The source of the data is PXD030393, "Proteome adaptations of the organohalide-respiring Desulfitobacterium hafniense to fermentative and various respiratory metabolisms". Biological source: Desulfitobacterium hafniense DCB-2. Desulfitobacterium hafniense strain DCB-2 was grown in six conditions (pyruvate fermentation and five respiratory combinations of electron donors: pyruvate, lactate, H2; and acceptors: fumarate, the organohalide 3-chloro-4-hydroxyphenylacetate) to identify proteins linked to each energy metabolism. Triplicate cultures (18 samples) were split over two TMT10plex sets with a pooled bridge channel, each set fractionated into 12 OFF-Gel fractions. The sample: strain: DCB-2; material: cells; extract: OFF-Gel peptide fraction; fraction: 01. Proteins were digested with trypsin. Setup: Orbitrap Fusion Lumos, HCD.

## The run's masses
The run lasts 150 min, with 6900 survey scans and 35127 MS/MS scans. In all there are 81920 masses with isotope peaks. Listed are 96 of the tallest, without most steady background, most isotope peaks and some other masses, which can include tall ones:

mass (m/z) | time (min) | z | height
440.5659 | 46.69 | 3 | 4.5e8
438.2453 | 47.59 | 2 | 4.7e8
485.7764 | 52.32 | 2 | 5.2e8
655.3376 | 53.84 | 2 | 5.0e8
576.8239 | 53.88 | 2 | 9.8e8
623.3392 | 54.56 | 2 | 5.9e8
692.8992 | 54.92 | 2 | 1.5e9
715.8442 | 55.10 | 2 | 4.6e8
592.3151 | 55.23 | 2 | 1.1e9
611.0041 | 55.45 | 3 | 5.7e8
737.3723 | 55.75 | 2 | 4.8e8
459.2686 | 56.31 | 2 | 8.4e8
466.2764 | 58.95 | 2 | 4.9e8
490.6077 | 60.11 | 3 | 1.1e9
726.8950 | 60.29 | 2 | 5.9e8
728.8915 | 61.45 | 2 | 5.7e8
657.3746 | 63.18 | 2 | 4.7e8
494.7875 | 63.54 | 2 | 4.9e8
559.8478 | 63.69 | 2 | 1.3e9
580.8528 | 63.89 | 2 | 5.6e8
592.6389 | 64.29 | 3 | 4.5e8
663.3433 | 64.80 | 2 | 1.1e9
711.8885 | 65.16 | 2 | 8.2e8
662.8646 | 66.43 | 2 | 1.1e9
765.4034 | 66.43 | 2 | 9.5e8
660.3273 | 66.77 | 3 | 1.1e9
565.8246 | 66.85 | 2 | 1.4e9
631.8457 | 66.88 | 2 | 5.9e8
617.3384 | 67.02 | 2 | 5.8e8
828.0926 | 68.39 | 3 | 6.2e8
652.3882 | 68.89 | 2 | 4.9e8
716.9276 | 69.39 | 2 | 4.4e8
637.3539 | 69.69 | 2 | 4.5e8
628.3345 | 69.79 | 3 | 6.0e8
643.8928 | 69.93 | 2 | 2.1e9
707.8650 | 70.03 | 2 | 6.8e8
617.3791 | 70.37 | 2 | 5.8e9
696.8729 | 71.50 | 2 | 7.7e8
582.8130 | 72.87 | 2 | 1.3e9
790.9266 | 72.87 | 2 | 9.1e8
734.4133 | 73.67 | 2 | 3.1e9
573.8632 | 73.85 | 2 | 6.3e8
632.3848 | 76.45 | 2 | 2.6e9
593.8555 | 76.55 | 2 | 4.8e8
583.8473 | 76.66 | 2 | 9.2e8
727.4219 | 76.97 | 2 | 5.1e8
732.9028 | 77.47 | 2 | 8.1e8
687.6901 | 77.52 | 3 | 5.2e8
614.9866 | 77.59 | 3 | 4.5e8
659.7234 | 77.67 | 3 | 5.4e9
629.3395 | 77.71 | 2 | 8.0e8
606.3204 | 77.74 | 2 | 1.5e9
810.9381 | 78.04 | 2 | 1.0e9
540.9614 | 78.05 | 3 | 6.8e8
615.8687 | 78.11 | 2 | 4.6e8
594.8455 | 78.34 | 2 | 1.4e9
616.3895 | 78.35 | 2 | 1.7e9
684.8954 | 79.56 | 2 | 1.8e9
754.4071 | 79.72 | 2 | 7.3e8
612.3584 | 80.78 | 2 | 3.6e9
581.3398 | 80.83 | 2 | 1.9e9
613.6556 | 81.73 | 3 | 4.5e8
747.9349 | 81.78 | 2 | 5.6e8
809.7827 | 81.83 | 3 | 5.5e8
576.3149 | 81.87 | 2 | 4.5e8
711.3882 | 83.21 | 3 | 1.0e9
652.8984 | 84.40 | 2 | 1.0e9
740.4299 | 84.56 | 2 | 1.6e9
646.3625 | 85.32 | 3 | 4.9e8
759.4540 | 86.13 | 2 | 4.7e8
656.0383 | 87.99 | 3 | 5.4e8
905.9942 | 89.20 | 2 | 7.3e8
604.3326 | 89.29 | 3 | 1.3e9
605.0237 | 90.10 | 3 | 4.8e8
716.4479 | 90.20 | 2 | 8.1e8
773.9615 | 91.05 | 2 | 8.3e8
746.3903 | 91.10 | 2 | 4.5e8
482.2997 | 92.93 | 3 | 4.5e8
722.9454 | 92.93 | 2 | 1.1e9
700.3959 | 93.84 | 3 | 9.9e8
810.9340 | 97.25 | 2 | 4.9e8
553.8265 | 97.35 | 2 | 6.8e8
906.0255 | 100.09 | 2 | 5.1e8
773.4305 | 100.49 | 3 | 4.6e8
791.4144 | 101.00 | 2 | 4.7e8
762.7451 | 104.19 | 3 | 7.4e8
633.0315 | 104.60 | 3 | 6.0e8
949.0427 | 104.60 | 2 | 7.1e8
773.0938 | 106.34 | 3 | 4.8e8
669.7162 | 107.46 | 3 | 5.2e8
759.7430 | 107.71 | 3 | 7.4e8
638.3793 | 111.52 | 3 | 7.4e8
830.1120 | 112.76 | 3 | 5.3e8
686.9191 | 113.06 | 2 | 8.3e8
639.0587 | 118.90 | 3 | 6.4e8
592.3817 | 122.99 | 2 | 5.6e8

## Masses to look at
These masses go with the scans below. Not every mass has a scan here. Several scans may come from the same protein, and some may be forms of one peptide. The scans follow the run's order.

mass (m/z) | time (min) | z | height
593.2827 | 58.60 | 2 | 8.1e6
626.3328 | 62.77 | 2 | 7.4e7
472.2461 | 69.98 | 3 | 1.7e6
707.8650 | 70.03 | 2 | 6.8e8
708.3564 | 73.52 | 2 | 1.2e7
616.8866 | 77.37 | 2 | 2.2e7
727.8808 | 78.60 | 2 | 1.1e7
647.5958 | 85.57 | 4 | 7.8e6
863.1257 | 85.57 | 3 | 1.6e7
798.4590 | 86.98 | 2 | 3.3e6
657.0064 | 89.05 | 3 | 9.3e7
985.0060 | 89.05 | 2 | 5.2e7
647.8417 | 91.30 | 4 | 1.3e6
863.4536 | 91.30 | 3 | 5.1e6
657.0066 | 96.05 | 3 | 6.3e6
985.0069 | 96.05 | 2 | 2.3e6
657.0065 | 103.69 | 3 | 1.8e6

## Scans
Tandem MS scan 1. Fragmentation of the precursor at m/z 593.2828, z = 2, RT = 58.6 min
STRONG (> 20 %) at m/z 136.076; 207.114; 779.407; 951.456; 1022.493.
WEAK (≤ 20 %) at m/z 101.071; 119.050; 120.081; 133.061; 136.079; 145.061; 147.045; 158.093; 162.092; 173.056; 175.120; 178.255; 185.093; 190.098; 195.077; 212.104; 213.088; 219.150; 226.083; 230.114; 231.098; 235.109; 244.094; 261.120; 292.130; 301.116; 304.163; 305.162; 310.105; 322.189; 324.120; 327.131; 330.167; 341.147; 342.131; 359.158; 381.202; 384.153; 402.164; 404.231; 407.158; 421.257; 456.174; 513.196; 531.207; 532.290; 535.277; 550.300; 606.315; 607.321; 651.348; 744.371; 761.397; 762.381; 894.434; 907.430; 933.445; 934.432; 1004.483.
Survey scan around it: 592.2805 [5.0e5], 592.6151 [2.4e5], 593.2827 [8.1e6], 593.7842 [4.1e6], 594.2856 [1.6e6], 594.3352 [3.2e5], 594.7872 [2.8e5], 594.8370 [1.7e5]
Ranking:
- YAGDQTEVFR [very high]
Ions assigned:
| m/z | ion |
|---|---|
| 101.07 | imm(Q) |
| 120.08 | imm(F) |
| 136.08 | imm(Y) |
| 145.06 | internal GD-CO |
| 158.09 | y1-NH3 |
| 173.06 | internal GD |
| 175.12 | y1 |
| 207.11 | a2 |
| 212.10 | internal QT-H2O |
| 213.09 | internal TE-H2O |
| 230.11 | internal QT |
| 231.10 | internal TE |
| 235.11 | b2 |
| 244.09 | internal DQ |
| 292.13 | b3 |
| 301.12 | internal GDQ |
| 305.16 | y2-NH3 |
| 322.19 | y2 |
| 330.17 | internal TEV |
| 341.15 | internal QTE-H2O |
| 359.16 | internal QTE |
| 381.20 | y6-H2O^2 |
| 402.16 | internal GDQT |
| 404.23 | y3-NH3 |
| 407.16 | b4 |
| 421.26 | y3 |
| 532.29 | y4-H2O |
| 550.30 | y4 |
| 651.35 | y5 |
| 761.40 | y6-H2O |
| 762.38 | y6-NH3 |
| 779.41 | y6 |
| 894.43 | y7 |
| 933.45 | y8-H2O |
| 934.43 | y8-NH3 |
| 951.46 | y8 |
| 1004.48 | y9-H2O |
| 1022.49 | y9 |

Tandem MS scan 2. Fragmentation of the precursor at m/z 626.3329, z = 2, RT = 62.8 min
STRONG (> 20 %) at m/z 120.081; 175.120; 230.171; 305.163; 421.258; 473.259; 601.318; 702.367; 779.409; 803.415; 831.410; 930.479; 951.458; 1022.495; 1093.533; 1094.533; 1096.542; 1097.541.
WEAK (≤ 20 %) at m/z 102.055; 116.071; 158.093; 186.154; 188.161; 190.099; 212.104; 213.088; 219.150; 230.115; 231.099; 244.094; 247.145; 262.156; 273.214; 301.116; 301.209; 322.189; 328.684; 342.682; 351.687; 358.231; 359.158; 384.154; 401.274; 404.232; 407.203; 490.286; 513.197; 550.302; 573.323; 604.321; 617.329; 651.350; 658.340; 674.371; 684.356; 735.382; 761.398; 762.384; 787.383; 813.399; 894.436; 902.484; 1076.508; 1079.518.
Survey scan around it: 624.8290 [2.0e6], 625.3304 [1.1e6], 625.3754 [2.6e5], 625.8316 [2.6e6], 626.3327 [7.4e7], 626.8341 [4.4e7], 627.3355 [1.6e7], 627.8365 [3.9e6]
Against scan 1, the neutral mass is about 66.10 Da heavier. Recurring here: scan 1's y1, y2, y3, y4, y5, y6, y7 and y8. Shifted by that mass: scan 1's b2 to 301.21 (b1 here), b3 to 358.23 (b2 here), b4 to 473.26 (b3 here).
Ranking:
- (tmt)-AGDQTEVFR [very high]
Ions assigned:
| m/z | ion |
|---|---|
| 102.06 | imm(E) |
| 120.08 | imm(F) |
| 158.09 | y1-NH3 |
| 175.12 | y1 |
| 212.10 | internal QT-H2O |
| 213.09 | internal TE-H2O |
| 219.15 | internal VF-CO |
| 230.12 | internal QT |
| 230.17 | intact tag |
| 231.10 | internal TE |
| 244.09 | internal DQ |
| 247.15 | internal VF |
| 273.21 | a1 |
| 301.12 | internal GDQ |
| 301.21 | b1 |
| 305.16 | y2-NH3 |
| 322.19 | y2 |
| 358.23 | b2 |
| 359.16 | internal QTE |
| 404.23 | y3-NH3 |
| 421.26 | y3 |
| 473.26 | b3 |
| 550.30 | y4 |
| 573.32 | a4 |
| 601.32 | b4 |
| 617.33 | prec-H2O^2 |
| 651.35 | y5 |
| 674.37 | a5 |
| 684.36 | b5-H2O |
| 702.37 | b5 |
| 761.40 | y6-H2O |
| 762.38 | y6-NH3 |
| 779.41 | y6 |
| 803.42 | a6 |
| 813.40 | b6-H2O |
| 831.41 | b6 |
| 894.44 | y7 |
| 902.48 | a7 |
| 930.48 | b7 |
| 951.46 | y8 |

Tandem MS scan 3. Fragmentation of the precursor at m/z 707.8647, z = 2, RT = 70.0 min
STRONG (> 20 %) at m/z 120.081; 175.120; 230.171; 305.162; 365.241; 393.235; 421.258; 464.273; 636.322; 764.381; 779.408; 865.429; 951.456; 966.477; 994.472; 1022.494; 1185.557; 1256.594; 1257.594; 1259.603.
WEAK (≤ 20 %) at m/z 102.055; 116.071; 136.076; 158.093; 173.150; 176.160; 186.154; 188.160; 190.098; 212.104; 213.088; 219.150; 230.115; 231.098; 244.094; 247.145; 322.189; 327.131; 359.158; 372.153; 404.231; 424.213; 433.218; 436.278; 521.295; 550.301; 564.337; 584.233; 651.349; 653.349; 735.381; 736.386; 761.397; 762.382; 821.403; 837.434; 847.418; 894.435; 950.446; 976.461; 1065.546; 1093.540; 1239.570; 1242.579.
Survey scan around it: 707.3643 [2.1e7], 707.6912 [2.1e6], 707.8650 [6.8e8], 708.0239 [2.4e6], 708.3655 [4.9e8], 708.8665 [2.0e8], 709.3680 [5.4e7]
Relative to scan 1, this peptide measures about 229.16 Da heavier. Shared peaks include that scan's y2, y3, y4, y5, y6, y7, y8 and y9. Shifted by that mass: that scan's b2 to 464.27, b3 to 521.30, b4 to 636.32.
Ranking:
- (tmt)-YAGDQTEVFR [very high]
Ions assigned:
| m/z | ion |
|---|---|
| 102.06 | imm(E) |
| 120.08 | imm(F) |
| 136.08 | imm(Y) |
| 158.09 | y1-NH3 |
| 175.12 | y1 |
| 212.10 | internal QT-H2O |
| 213.09 | internal TE-H2O |
| 219.15 | internal VF-CO |
| 230.12 | internal QT |
| 230.17 | intact tag |
| 231.10 | internal TE |
| 244.09 | internal DQ |
| 247.15 | internal VF |
| 305.16 | y2-NH3 |
| 322.19 | y2 |
| 359.16 | internal QTE |
| 365.24 | a1 |
| 372.15 | internal AGDQ |
| 393.24 | b1 |
| 404.23 | y3-NH3 |
| 421.26 | y3 |
| 436.28 | a2 |
| 464.27 | b2 |
| 521.30 | b3 |
| 550.30 | y4 |
| 636.32 | b4 |
| 651.35 | y5 |
| 736.39 | a5 |
| 761.40 | y6-H2O |
| 762.38 | y6-NH3 |
| 764.38 | b5 |
| 779.41 | y6 |
| 837.43 | a6 |
| 847.42 | b6-H2O |
| 865.43 | b6 |
| 894.44 | y7 |
| 951.46 | y8 |
| 966.48 | a7 |
| 976.46 | b7-H2O |
| 994.47 | b7 |
| 1022.49 | y9 |
| 1065.55 | a8 |
| 1093.54 | b8 |

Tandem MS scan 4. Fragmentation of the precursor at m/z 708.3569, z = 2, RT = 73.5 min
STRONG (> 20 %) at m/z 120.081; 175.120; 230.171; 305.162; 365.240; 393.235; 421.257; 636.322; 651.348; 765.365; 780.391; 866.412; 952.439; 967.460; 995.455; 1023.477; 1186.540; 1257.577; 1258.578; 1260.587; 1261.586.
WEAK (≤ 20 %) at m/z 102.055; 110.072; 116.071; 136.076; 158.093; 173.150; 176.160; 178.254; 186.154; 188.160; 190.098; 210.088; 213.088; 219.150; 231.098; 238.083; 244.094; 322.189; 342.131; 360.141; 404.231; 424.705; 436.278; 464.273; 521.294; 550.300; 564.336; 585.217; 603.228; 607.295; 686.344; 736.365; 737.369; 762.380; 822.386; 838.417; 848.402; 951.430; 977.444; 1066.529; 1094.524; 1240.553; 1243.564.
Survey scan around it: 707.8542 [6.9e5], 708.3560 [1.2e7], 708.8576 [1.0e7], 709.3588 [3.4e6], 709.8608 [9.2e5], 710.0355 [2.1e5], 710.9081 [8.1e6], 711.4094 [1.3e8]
Against scan 3, the neutral mass is about 0.98 Da heavier. The peaks in common include that scan's b2, b3, b4, y1, y2, y3, y4 and y5. Shifted by that mass: scan 3's b5 to 765.37, b6 to 866.41, b7 to 995.46, b8 to 1094.52, y6 to 780.39.
Ranking:
- (tmt)-YAGDQ(deam)TEVFR [very high]
Ions assigned:
| m/z | ion |
|---|---|
| 102.06 | imm(E) |
| 120.08 | imm(F) |
| 136.08 | imm(Y) |
| 158.09 | y1-NH3 |
| 175.12 | y1 |
| 213.09 | internal Q(deam)T-H2O |
| 230.17 | intact tag |
| 231.10 | internal Q(deam)T |
| 244.09 | internal AGD |
| 305.16 | y2-NH3 |
| 322.19 | y2 |
| 342.13 | internal Q(deam)TE-H2O |
| 360.14 | internal Q(deam)TE |
| 365.24 | a1 |
| 393.24 | b1 |
| 404.23 | y3-NH3 |
| 421.26 | y3 |
| 436.28 | a2 |
| 464.27 | b2 |
| 521.29 | b3 |
| 550.30 | y4 |
| 636.32 | b4 |
| 651.35 | y5 |
| 737.37 | a5 |
| 762.38 | y6-H2O |
| 765.37 | b5 |
| 780.39 | y6 |
| 838.42 | a6 |
| 848.40 | b6-H2O |
| 866.41 | b6 |
| 952.44 | y8 |
| 967.46 | a7 |
| 977.44 | b7-H2O |
| 995.46 | b7 |
| 1023.48 | y9 |
| 1066.53 | a8 |
| 1094.52 | b8 |

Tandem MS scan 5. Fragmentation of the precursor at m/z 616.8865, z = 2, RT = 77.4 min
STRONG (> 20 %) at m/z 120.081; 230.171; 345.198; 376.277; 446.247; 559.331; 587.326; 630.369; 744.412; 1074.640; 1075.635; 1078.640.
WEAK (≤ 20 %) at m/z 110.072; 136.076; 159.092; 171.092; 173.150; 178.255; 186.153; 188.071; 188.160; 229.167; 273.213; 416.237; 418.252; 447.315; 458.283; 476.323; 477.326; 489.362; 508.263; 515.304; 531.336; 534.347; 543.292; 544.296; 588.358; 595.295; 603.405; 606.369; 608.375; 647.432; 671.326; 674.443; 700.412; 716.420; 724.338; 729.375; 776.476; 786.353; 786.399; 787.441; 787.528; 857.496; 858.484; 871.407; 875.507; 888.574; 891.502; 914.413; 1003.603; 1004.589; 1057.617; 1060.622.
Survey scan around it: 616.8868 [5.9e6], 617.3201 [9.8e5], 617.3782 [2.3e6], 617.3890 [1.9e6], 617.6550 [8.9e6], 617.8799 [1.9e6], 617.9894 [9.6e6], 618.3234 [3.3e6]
Ranking:
- (tmt)-DTLANLK(tmt) [very high]
Ions assigned:
| m/z | ion |
|---|---|
| 230.17 | intact tag |
| 345.20 | b1 |
| 376.28 | y1 |
| 418.25 | a2 |
| 446.25 | b2 |
| 489.36 | y2 |
| 531.34 | a3 |
| 559.33 | b3 |
| 603.41 | y3 |
| 608.38 | prec-NH3^2 |
| 630.37 | b4 |
| 674.44 | y4 |
| 716.42 | a5 |
| 744.41 | b5 |
| 787.53 | y5 |
| 857.50 | b6 |
| 888.57 | y6 |

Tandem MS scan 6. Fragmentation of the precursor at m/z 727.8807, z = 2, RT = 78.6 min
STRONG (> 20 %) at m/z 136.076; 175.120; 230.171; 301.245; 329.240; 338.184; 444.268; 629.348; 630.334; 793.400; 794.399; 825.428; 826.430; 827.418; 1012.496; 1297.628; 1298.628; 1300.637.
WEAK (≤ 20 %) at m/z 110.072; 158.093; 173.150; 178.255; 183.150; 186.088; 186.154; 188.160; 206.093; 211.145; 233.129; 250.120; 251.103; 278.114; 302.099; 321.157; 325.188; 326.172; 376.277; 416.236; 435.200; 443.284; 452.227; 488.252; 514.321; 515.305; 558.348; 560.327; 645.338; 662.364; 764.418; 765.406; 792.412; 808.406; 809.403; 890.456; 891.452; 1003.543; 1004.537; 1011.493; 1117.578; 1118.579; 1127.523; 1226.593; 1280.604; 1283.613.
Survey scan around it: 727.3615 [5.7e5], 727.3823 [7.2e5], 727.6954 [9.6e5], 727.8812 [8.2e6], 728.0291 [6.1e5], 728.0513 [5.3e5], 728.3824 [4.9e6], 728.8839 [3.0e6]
Ranking:
- (tmt)-VN(deam)ADYPLNYR [very high]
Ions assigned:
| m/z | ion |
|---|---|
| 136.08 | imm(Y) |
| 158.09 | y1-NH3 |
| 175.12 | y1 |
| 183.15 | internal PL-CO |
| 211.15 | internal PL |
| 230.17 | intact tag |
| 250.12 | internal NY-CO |
| 278.11 | internal NY |
| 301.25 | a1 |
| 302.10 | internal N(deam)AD |
| 321.16 | y2-NH3 |
| 325.19 | internal PLN |
| 329.24 | b1 |
| 338.18 | y2 |
| 435.20 | y3-NH3 |
| 444.27 | b2 |
| 452.23 | y3 |
| 488.25 | internal YPLN |
| 515.31 | b3 |
| 630.33 | b4 |
| 645.34 | y5-NH3 |
| 662.36 | y5 |
| 765.41 | a5 |
| 793.40 | b5 |
| 794.40 | b5 iso1 |
| 808.41 | y6-NH3 |
| 825.43 | y6 |
| 890.46 | b6 |
| 891.45 | b6 iso1 |
| 1003.54 | b7 |
| 1011.49 | y8 |
| 1117.58 | b8 |

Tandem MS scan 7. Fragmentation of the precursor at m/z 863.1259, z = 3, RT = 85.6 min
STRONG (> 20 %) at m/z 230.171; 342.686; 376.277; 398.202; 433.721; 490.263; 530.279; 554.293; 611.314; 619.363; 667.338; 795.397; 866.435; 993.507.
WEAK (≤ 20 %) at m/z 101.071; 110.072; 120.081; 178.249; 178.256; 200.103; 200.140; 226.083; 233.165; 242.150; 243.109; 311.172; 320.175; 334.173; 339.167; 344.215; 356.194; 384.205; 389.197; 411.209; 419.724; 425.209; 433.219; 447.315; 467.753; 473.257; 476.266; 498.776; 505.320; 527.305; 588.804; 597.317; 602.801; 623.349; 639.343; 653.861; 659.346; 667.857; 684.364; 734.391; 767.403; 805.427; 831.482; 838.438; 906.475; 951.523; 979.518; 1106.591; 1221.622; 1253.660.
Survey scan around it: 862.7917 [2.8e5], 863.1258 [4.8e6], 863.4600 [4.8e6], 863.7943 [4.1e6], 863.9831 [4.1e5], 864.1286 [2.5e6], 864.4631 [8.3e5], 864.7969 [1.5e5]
Ranking:
- (tmt)-NEGHQAIQNIFISTADNEK(tmt) [very high]
Ions assigned:
| m/z | ion |
|---|---|
| 101.07 | imm(Q) |
| 110.07 | imm(H) |
| 120.08 | imm(F) |
| 200.10 | internal QA |
| 230.17 | intact tag |
| 242.15 | internal IQ |
| 243.11 | internal QN |
| 334.17 | b4^2 |
| 344.22 | b1 |
| 356.19 | internal IQN |
| 376.28 | y1 |
| 389.20 | b5-H2O^2 |
| 398.20 | b5^2 |
| 425.21 | b6-NH3^2 |
| 433.72 | b6^2 |
| 473.26 | b2 |
| 490.26 | b7^2 |
| 505.32 | y2 |
| 530.28 | b3 |
| 554.29 | b8^2 |
| 602.80 | b9-NH3^2 |
| 611.31 | b9^2 |
| 619.36 | y3 |
| 639.34 | a4 |
| 659.35 | b10-NH3^2 |
| 667.34 | b4 |
| 667.86 | b10^2 |
| 734.39 | y4 |
| 767.40 | a5 |
| 795.40 | b5 |
| 805.43 | y5 |
| 838.44 | a6 |
| 866.44 | b6 |
| 906.48 | y6 |
| 951.52 | a7 |
| 979.52 | b7 |
| 993.51 | y7 |
| 1106.59 | y8 |
| 1221.62 | b9 |
| 1253.66 | y9 |

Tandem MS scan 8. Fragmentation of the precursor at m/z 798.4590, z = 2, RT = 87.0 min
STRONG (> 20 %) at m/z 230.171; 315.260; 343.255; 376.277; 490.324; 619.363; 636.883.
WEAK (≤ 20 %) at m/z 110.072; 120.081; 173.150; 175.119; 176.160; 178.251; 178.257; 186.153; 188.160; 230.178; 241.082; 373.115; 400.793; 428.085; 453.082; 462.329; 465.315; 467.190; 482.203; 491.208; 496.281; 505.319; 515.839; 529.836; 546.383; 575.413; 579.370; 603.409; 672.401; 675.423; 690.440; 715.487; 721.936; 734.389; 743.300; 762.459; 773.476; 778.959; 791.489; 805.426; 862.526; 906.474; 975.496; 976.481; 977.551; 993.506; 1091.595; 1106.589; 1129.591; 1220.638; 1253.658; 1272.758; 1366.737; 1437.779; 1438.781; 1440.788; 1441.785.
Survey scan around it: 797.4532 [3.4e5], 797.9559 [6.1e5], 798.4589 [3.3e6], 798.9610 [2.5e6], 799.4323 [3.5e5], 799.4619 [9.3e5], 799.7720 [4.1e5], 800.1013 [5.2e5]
Compared with scan 7, this peptide measures about 991.45 Da lighter. Shared peaks include scan 7's y2, y3, y4, y5, y6, y7, y8 and y9.
Ranking:
- (tmt)-IFISTADNEK(tmt) [very high]
Ions assigned:
| m/z | ion |
|---|---|
| 120.08 | imm(F) |
| 230.17 | intact tag |
| 315.26 | a1 |
| 343.26 | b1 |
| 376.28 | y1 |
| 462.33 | a2 |
| 490.32 | b2 |
| 505.32 | y2 |
| 575.41 | a3 |
| 603.41 | b3 |
| 619.36 | y3 |
| 690.44 | b4 |
| 734.39 | y4 |
| 773.48 | b5-H2O |
| 791.49 | b5 |
| 805.43 | y5 |
| 862.53 | b6 |
| 906.47 | y6 |
| 975.50 | y7-H2O |
| 976.48 | y7-NH3 |
| 977.55 | b7 |
| 993.51 | y7 |
| 1091.60 | b8 |
| 1106.59 | y8 |
| 1220.64 | b9 |
| 1253.66 | y9 |

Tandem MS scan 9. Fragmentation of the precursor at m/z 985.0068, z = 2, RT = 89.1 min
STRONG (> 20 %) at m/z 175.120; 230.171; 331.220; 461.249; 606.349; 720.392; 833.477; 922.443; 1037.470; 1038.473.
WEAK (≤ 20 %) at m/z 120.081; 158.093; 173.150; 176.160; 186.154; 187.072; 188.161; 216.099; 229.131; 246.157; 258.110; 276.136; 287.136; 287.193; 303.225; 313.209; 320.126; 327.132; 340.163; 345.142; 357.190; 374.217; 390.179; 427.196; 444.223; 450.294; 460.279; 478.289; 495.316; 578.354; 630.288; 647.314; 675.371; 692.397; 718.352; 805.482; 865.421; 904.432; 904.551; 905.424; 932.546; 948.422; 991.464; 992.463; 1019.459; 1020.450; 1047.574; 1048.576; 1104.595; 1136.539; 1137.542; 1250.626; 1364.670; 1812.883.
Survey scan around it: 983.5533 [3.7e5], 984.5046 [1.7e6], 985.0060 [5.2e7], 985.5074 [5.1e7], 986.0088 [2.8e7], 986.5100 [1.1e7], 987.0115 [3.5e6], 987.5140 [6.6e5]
Ranking:
- (tmt)-TFQNLVN(deam)GFAGESQAR [very high]
Ions assigned:
| m/z | ion |
|---|---|
| 120.08 | imm(F) |
| 158.09 | y1-NH3 |
| 175.12 | y1 |
| 187.07 | internal GE |
| 216.10 | internal SQ |
| 229.13 | y2-NH3 |
| 230.17 | intact tag |
| 246.16 | y2 |
| 258.11 | internal AGE |
| 276.14 | internal FQ |
| 287.14 | internal SQA |
| 303.23 | a1 |
| 320.13 | internal N(deam)GF |
| 327.13 | internal ESQ-H2O |
| 331.22 | b1 |
| 345.14 | internal ESQ |
| 357.19 | y3-NH3 |
| 374.22 | y3 |
| 390.18 | internal FQN |
| 444.22 | y4-NH3 |
| 450.29 | a2 |
| 460.28 | b2-H2O |
| 461.25 | y4 |
| 478.29 | b2 |
| 578.35 | a3 |
| 606.35 | b3 |
| 630.29 | y6-NH3 |
| 647.31 | y6 |
| 692.40 | a4 |
| 718.35 | y7 |
| 720.39 | b4 |
| 805.48 | a5 |
| 833.48 | b5 |
| 865.42 | y8 |
| 904.43 | y9-H2O |
| 904.55 | a6 |
| 905.42 | y9-NH3 |
| 922.44 | y9 |
| 932.55 | b6 |
| 1019.46 | y10-H2O |
| 1020.45 | y10-NH3 |
| 1037.47 | y10 |
| 1038.47 | y10 iso1 |
| 1047.57 | b7 |
| 1048.58 | b7 iso1 |
| 1104.60 | b8 |
| 1136.54 | y11 |
| 1137.54 | y11 iso1 |

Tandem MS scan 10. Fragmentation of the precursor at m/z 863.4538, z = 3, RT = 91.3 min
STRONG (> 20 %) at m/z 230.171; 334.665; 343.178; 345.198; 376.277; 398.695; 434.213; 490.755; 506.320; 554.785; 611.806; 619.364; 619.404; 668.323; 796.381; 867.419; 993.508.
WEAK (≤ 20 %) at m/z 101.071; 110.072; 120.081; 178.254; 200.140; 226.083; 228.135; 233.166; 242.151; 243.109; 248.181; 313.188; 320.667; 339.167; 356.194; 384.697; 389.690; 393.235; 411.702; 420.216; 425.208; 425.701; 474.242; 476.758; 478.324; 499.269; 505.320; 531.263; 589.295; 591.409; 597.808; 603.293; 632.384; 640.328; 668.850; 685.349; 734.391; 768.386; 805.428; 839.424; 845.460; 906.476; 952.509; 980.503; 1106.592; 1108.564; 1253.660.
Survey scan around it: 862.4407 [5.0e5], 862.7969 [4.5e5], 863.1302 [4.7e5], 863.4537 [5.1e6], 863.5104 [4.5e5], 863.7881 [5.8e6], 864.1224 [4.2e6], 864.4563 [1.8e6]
Compared with scan 7, this peptide measures about 0.98 Da heavier. The peaks in common include scan 7's y2, y3, y4, y5, y6, y7, y8 and y9. Moved by the same mass, divided by the ion's charge: scan 7's b1 to 345.20, b2 to 474.24, b3 to 531.26, b4 to 668.32, b4^2 to 334.67.
Ranking:
- (tmt)-N(deam)EGHQAIQNIFISTADNEK(tmt) [very high]
Ions assigned:
| m/z | ion |
|---|---|
| 101.07 | imm(Q) |
| 110.07 | imm(H) |
| 120.08 | imm(F) |
| 200.14 | internal NI-CO |
| 228.14 | internal NI |
| 230.17 | intact tag |
| 242.15 | internal IQ |
| 243.11 | internal QN |
| 313.19 | internal QAI |
| 334.67 | b4^2 |
| 345.20 | b1 |
| 356.19 | internal IQN |
| 376.28 | y1 |
| 389.69 | b5-H2O^2 |
| 398.70 | b5^2 |
| 425.21 | b6-H2O^2 |
| 425.70 | b6-NH3^2 |
| 434.21 | b6^2 |
| 474.24 | b2 |
| 490.76 | b7^2 |
| 505.32 | y2 |
| 531.26 | b3 |
| 554.79 | b8^2 |
| 603.29 | b9-NH3^2 |
| 611.81 | b9^2 |
| 619.36 | y3 |
| 640.33 | a4 |
| 668.32 | b4 |
| 734.39 | y4 |
| 768.39 | a5 |
| 796.38 | b5 |
| 805.43 | y5 |
| 839.42 | a6 |
| 867.42 | b6 |
| 906.48 | y6 |
| 952.51 | y15-NH3^2 |
| 980.50 | b7 |
| 993.51 | y7 |
| 1106.59 | y8 |
| 1108.56 | b8 |
| 1253.66 | y9 |

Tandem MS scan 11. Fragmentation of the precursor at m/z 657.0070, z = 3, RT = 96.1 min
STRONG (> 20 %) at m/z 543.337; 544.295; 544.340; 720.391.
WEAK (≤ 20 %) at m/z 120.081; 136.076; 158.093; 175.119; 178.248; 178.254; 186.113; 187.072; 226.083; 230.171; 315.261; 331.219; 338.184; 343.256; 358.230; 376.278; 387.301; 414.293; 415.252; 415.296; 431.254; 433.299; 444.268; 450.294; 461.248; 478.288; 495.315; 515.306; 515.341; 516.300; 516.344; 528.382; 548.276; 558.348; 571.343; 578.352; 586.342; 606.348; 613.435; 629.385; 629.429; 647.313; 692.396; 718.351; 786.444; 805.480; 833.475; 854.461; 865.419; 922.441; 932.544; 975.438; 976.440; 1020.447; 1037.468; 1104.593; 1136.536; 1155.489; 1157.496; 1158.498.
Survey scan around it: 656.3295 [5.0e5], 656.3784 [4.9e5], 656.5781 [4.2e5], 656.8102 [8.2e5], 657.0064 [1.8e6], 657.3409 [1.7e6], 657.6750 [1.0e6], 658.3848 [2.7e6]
Same neutral mass as scan 9, in a different charge state, but 7 min later. Recurring here: scan 9's y1, y4, y6, y7, y8, y9, y10 and y11.
Ranking:
- (tmt)-TFQNLVN(deam)GFAGESQAR [very high]
Ions assigned:
| m/z | ion |
|---|---|
| 120.08 | imm(F) |
| 158.09 | y1-NH3 |
| 175.12 | y1 |
| 230.17 | intact tag |
| 331.22 | b1 |
| 450.29 | a2 |
| 461.25 | y4 |
| 478.29 | b2 |
| 578.35 | a3 |
| 606.35 | b3 |
| 647.31 | y6 |
| 692.40 | a4 |
| 718.35 | y7 |
| 720.39 | b4 |
| 805.48 | a5 |
| 833.48 | b5 |
| 865.42 | y8 |
| 922.44 | y9 |
| 932.54 | b6 |
| 1020.45 | y10-NH3 |
| 1037.47 | y10 |
| 1104.59 | b8 |
| 1136.54 | y11 |

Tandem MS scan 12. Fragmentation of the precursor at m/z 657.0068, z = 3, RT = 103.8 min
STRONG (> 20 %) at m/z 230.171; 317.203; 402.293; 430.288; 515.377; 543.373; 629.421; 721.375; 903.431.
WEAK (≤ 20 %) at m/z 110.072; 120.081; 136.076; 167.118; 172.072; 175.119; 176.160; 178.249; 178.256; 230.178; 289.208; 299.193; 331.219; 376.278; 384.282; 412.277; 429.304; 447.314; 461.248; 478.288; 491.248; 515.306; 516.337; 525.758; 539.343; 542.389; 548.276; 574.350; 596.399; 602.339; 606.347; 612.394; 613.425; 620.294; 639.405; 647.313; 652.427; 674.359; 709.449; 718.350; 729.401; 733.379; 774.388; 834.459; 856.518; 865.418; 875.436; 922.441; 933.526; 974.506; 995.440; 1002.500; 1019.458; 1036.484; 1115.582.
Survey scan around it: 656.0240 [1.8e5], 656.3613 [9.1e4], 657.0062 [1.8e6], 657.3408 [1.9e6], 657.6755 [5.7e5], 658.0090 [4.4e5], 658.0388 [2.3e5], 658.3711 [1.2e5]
The same neutral mass as scan 9, in a different charge state, but 15 min later. A modification may sit on another residue here, which would move the fragments between the two sites. The peaks in common include that scan's b2, b3, y1, y4, y6, y7, y8 and y9.
Ranking:
- (tmt)-TFQN(deam)LVNGFAGESQAR [high]
Ions assigned:
| m/z | ion |
|---|---|
| 120.08 | imm(F) |
| 175.12 | y1 |
| 230.17 | intact tag |
| 331.22 | b1 |
| 461.25 | y4 |
| 478.29 | b2 |
| 606.35 | b3 |
| 647.31 | y6 |
| 718.35 | y7 |
| 721.38 | b4 |
| 834.46 | b5 |
| 865.42 | y8 |
| 922.44 | y9 |
| 933.53 | b6 |
| 1019.46 | y10-NH3 |
| 1036.48 | y10 |

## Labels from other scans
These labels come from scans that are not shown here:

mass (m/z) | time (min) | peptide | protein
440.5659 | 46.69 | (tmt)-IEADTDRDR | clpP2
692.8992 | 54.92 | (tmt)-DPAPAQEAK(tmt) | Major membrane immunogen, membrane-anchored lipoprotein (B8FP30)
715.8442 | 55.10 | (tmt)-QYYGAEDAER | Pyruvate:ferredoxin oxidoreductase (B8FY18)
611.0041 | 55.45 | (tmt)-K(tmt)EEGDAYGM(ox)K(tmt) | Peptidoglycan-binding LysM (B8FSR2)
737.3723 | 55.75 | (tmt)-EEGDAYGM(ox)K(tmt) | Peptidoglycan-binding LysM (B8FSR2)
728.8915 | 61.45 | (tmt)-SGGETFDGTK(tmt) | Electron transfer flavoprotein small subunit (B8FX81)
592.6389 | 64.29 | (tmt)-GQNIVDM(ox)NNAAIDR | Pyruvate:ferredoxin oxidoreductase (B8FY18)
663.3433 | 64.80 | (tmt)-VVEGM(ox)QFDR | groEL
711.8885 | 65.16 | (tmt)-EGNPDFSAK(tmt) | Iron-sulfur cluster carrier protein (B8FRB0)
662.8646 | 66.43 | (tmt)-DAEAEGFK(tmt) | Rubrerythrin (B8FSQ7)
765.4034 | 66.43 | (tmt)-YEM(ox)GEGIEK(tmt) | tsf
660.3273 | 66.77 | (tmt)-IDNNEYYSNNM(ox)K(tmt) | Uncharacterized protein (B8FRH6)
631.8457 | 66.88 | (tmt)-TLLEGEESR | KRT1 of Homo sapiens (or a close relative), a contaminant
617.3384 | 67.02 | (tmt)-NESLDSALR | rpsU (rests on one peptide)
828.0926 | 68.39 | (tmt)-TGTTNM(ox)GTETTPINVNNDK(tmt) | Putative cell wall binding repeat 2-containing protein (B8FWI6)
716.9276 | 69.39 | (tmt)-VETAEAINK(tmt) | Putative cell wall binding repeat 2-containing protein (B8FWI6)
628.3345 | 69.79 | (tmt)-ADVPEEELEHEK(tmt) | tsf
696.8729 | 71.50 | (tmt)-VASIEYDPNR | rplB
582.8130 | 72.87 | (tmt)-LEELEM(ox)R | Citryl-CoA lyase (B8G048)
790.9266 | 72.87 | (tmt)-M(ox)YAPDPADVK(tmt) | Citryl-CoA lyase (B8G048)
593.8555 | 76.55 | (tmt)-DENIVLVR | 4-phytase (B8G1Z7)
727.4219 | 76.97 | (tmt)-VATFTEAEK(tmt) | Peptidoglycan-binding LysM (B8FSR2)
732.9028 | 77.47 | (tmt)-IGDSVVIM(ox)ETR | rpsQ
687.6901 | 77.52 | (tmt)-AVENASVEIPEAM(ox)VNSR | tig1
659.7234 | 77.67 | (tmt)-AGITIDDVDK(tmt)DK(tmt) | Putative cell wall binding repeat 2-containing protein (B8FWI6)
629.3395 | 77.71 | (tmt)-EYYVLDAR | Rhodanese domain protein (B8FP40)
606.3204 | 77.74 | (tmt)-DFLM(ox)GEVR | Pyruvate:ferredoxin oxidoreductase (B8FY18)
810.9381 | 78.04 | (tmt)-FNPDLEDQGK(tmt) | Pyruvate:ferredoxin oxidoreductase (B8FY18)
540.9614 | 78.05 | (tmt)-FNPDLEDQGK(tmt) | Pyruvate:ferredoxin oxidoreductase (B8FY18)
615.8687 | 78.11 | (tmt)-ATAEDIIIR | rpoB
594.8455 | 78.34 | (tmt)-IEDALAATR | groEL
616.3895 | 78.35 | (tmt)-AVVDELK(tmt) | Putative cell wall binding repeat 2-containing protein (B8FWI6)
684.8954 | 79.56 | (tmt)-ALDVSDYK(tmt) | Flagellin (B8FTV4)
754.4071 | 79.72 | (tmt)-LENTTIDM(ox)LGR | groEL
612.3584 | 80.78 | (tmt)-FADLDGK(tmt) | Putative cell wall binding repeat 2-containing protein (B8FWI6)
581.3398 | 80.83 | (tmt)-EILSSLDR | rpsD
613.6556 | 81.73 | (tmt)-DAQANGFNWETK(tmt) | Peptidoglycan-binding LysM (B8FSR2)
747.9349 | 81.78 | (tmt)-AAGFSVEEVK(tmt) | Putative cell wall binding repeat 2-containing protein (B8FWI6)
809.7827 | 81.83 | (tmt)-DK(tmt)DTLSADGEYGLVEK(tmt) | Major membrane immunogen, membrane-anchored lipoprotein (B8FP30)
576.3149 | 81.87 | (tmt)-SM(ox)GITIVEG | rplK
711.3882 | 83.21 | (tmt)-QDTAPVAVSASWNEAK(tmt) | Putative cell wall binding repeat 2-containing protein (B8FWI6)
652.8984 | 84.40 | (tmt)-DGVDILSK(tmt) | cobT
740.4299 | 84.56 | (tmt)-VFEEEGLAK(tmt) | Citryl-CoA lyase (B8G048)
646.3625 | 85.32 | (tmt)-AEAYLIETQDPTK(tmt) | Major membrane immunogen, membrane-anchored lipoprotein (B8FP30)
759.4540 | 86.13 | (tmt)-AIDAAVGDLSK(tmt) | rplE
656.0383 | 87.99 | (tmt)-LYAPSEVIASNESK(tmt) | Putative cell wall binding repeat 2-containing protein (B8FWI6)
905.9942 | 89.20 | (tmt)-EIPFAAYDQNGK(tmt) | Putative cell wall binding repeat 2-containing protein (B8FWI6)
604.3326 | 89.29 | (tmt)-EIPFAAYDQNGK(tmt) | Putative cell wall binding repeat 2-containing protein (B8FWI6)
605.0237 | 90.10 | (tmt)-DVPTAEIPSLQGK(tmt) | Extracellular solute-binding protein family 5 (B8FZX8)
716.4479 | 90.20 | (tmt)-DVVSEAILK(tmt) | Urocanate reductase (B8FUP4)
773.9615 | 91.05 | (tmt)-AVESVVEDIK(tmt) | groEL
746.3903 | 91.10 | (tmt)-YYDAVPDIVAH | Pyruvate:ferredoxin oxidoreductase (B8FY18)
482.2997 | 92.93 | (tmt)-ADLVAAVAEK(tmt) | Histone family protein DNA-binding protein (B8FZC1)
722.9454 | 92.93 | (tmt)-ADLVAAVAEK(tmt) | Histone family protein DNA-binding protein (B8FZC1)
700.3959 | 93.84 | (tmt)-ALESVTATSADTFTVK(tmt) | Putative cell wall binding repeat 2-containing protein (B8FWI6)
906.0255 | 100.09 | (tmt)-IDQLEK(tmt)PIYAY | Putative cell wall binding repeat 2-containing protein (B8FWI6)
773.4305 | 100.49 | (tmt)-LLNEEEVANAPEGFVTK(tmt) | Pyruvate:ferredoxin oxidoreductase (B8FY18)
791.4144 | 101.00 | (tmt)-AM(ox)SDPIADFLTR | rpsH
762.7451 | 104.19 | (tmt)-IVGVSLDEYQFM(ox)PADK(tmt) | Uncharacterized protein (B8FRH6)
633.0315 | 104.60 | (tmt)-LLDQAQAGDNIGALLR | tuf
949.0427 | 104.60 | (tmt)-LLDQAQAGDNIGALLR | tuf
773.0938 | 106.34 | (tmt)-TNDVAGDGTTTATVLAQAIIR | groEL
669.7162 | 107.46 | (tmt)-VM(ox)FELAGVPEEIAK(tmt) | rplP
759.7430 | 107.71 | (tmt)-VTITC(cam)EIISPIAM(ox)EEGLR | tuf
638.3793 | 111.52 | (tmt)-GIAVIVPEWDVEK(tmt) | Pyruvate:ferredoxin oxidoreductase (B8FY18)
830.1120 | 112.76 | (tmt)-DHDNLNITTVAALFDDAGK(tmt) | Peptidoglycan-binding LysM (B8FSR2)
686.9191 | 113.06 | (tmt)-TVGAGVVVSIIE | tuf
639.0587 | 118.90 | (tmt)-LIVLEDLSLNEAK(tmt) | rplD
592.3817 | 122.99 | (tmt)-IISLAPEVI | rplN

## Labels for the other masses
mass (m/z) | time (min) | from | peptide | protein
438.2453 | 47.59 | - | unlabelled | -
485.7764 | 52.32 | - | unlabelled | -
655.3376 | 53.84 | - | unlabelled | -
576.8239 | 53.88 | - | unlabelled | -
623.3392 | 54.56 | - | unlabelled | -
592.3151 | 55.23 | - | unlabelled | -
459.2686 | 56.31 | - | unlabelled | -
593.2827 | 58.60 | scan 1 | YAGDQTEVFR | Rubrerythrin (B8G1S6)
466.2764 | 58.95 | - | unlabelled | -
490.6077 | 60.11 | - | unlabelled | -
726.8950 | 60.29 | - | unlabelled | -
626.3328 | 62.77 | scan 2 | (tmt)-AGDQTEVFR | Rubrerythrin (B8G1S6)
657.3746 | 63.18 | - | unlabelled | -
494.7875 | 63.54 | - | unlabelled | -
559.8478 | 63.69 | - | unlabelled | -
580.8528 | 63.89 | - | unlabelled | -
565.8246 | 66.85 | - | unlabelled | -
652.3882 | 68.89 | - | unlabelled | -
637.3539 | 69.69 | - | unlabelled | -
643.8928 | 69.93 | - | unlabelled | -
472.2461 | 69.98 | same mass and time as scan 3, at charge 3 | (tmt)-YAGDQTEVFR | Rubrerythrin (B8G1S6)
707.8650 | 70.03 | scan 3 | (tmt)-YAGDQTEVFR | Rubrerythrin (B8G1S6)
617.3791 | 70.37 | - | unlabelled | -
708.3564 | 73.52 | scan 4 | (tmt)-YAGDQ(deam)TEVFR | Rubrerythrin (B8G1S6)
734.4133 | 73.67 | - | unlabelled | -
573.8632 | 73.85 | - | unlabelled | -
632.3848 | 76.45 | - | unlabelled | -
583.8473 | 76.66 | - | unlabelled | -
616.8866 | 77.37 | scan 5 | (tmt)-DTLANLK(tmt) | Rubrerythrin (B8G1S6)
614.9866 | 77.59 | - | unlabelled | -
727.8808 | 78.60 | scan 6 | (tmt)-VN(deam)ADYPLNYR | Rubrerythrin (B8G1S6)
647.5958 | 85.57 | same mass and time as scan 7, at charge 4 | (tmt)-NEGHQAIQNIFISTADNEK(tmt) | Rubrerythrin (B8G1S6)
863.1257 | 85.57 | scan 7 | (tmt)-NEGHQAIQNIFISTADNEK(tmt) | Rubrerythrin (B8G1S6)
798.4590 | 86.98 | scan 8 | (tmt)-IFISTADNEK(tmt) | Rubrerythrin (B8G1S6)
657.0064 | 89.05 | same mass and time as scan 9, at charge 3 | (tmt)-TFQNLVN(deam)GFAGESQAR | Rubrerythrin (B8G1S6)
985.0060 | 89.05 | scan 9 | (tmt)-TFQNLVN(deam)GFAGESQAR | Rubrerythrin (B8G1S6)
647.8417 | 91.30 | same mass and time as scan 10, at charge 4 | (tmt)-N(deam)EGHQAIQNIFISTADNEK(tmt) | Rubrerythrin (B8G1S6)
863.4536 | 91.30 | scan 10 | (tmt)-N(deam)EGHQAIQNIFISTADNEK(tmt) | Rubrerythrin (B8G1S6)
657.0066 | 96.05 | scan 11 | (tmt)-TFQNLVN(deam)GFAGESQAR | Rubrerythrin (B8G1S6)
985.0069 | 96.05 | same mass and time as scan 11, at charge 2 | (tmt)-TFQNLVN(deam)GFAGESQAR | Rubrerythrin (B8G1S6)
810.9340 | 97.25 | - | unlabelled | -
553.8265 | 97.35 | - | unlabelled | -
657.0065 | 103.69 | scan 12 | (tmt)-TFQN(deam)LVNGFAGESQAR | Rubrerythrin (B8G1S6)

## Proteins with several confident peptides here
- Scans 1, 2, 3, 4, 5, 6, 7, 8, 9, 10, 11 and 12: 7 peptides of Rubrerythrin (Dhaf_0382, B8G1S6). These scans cover residues 8-23, 35-53 and 66-92 of its 194 residues.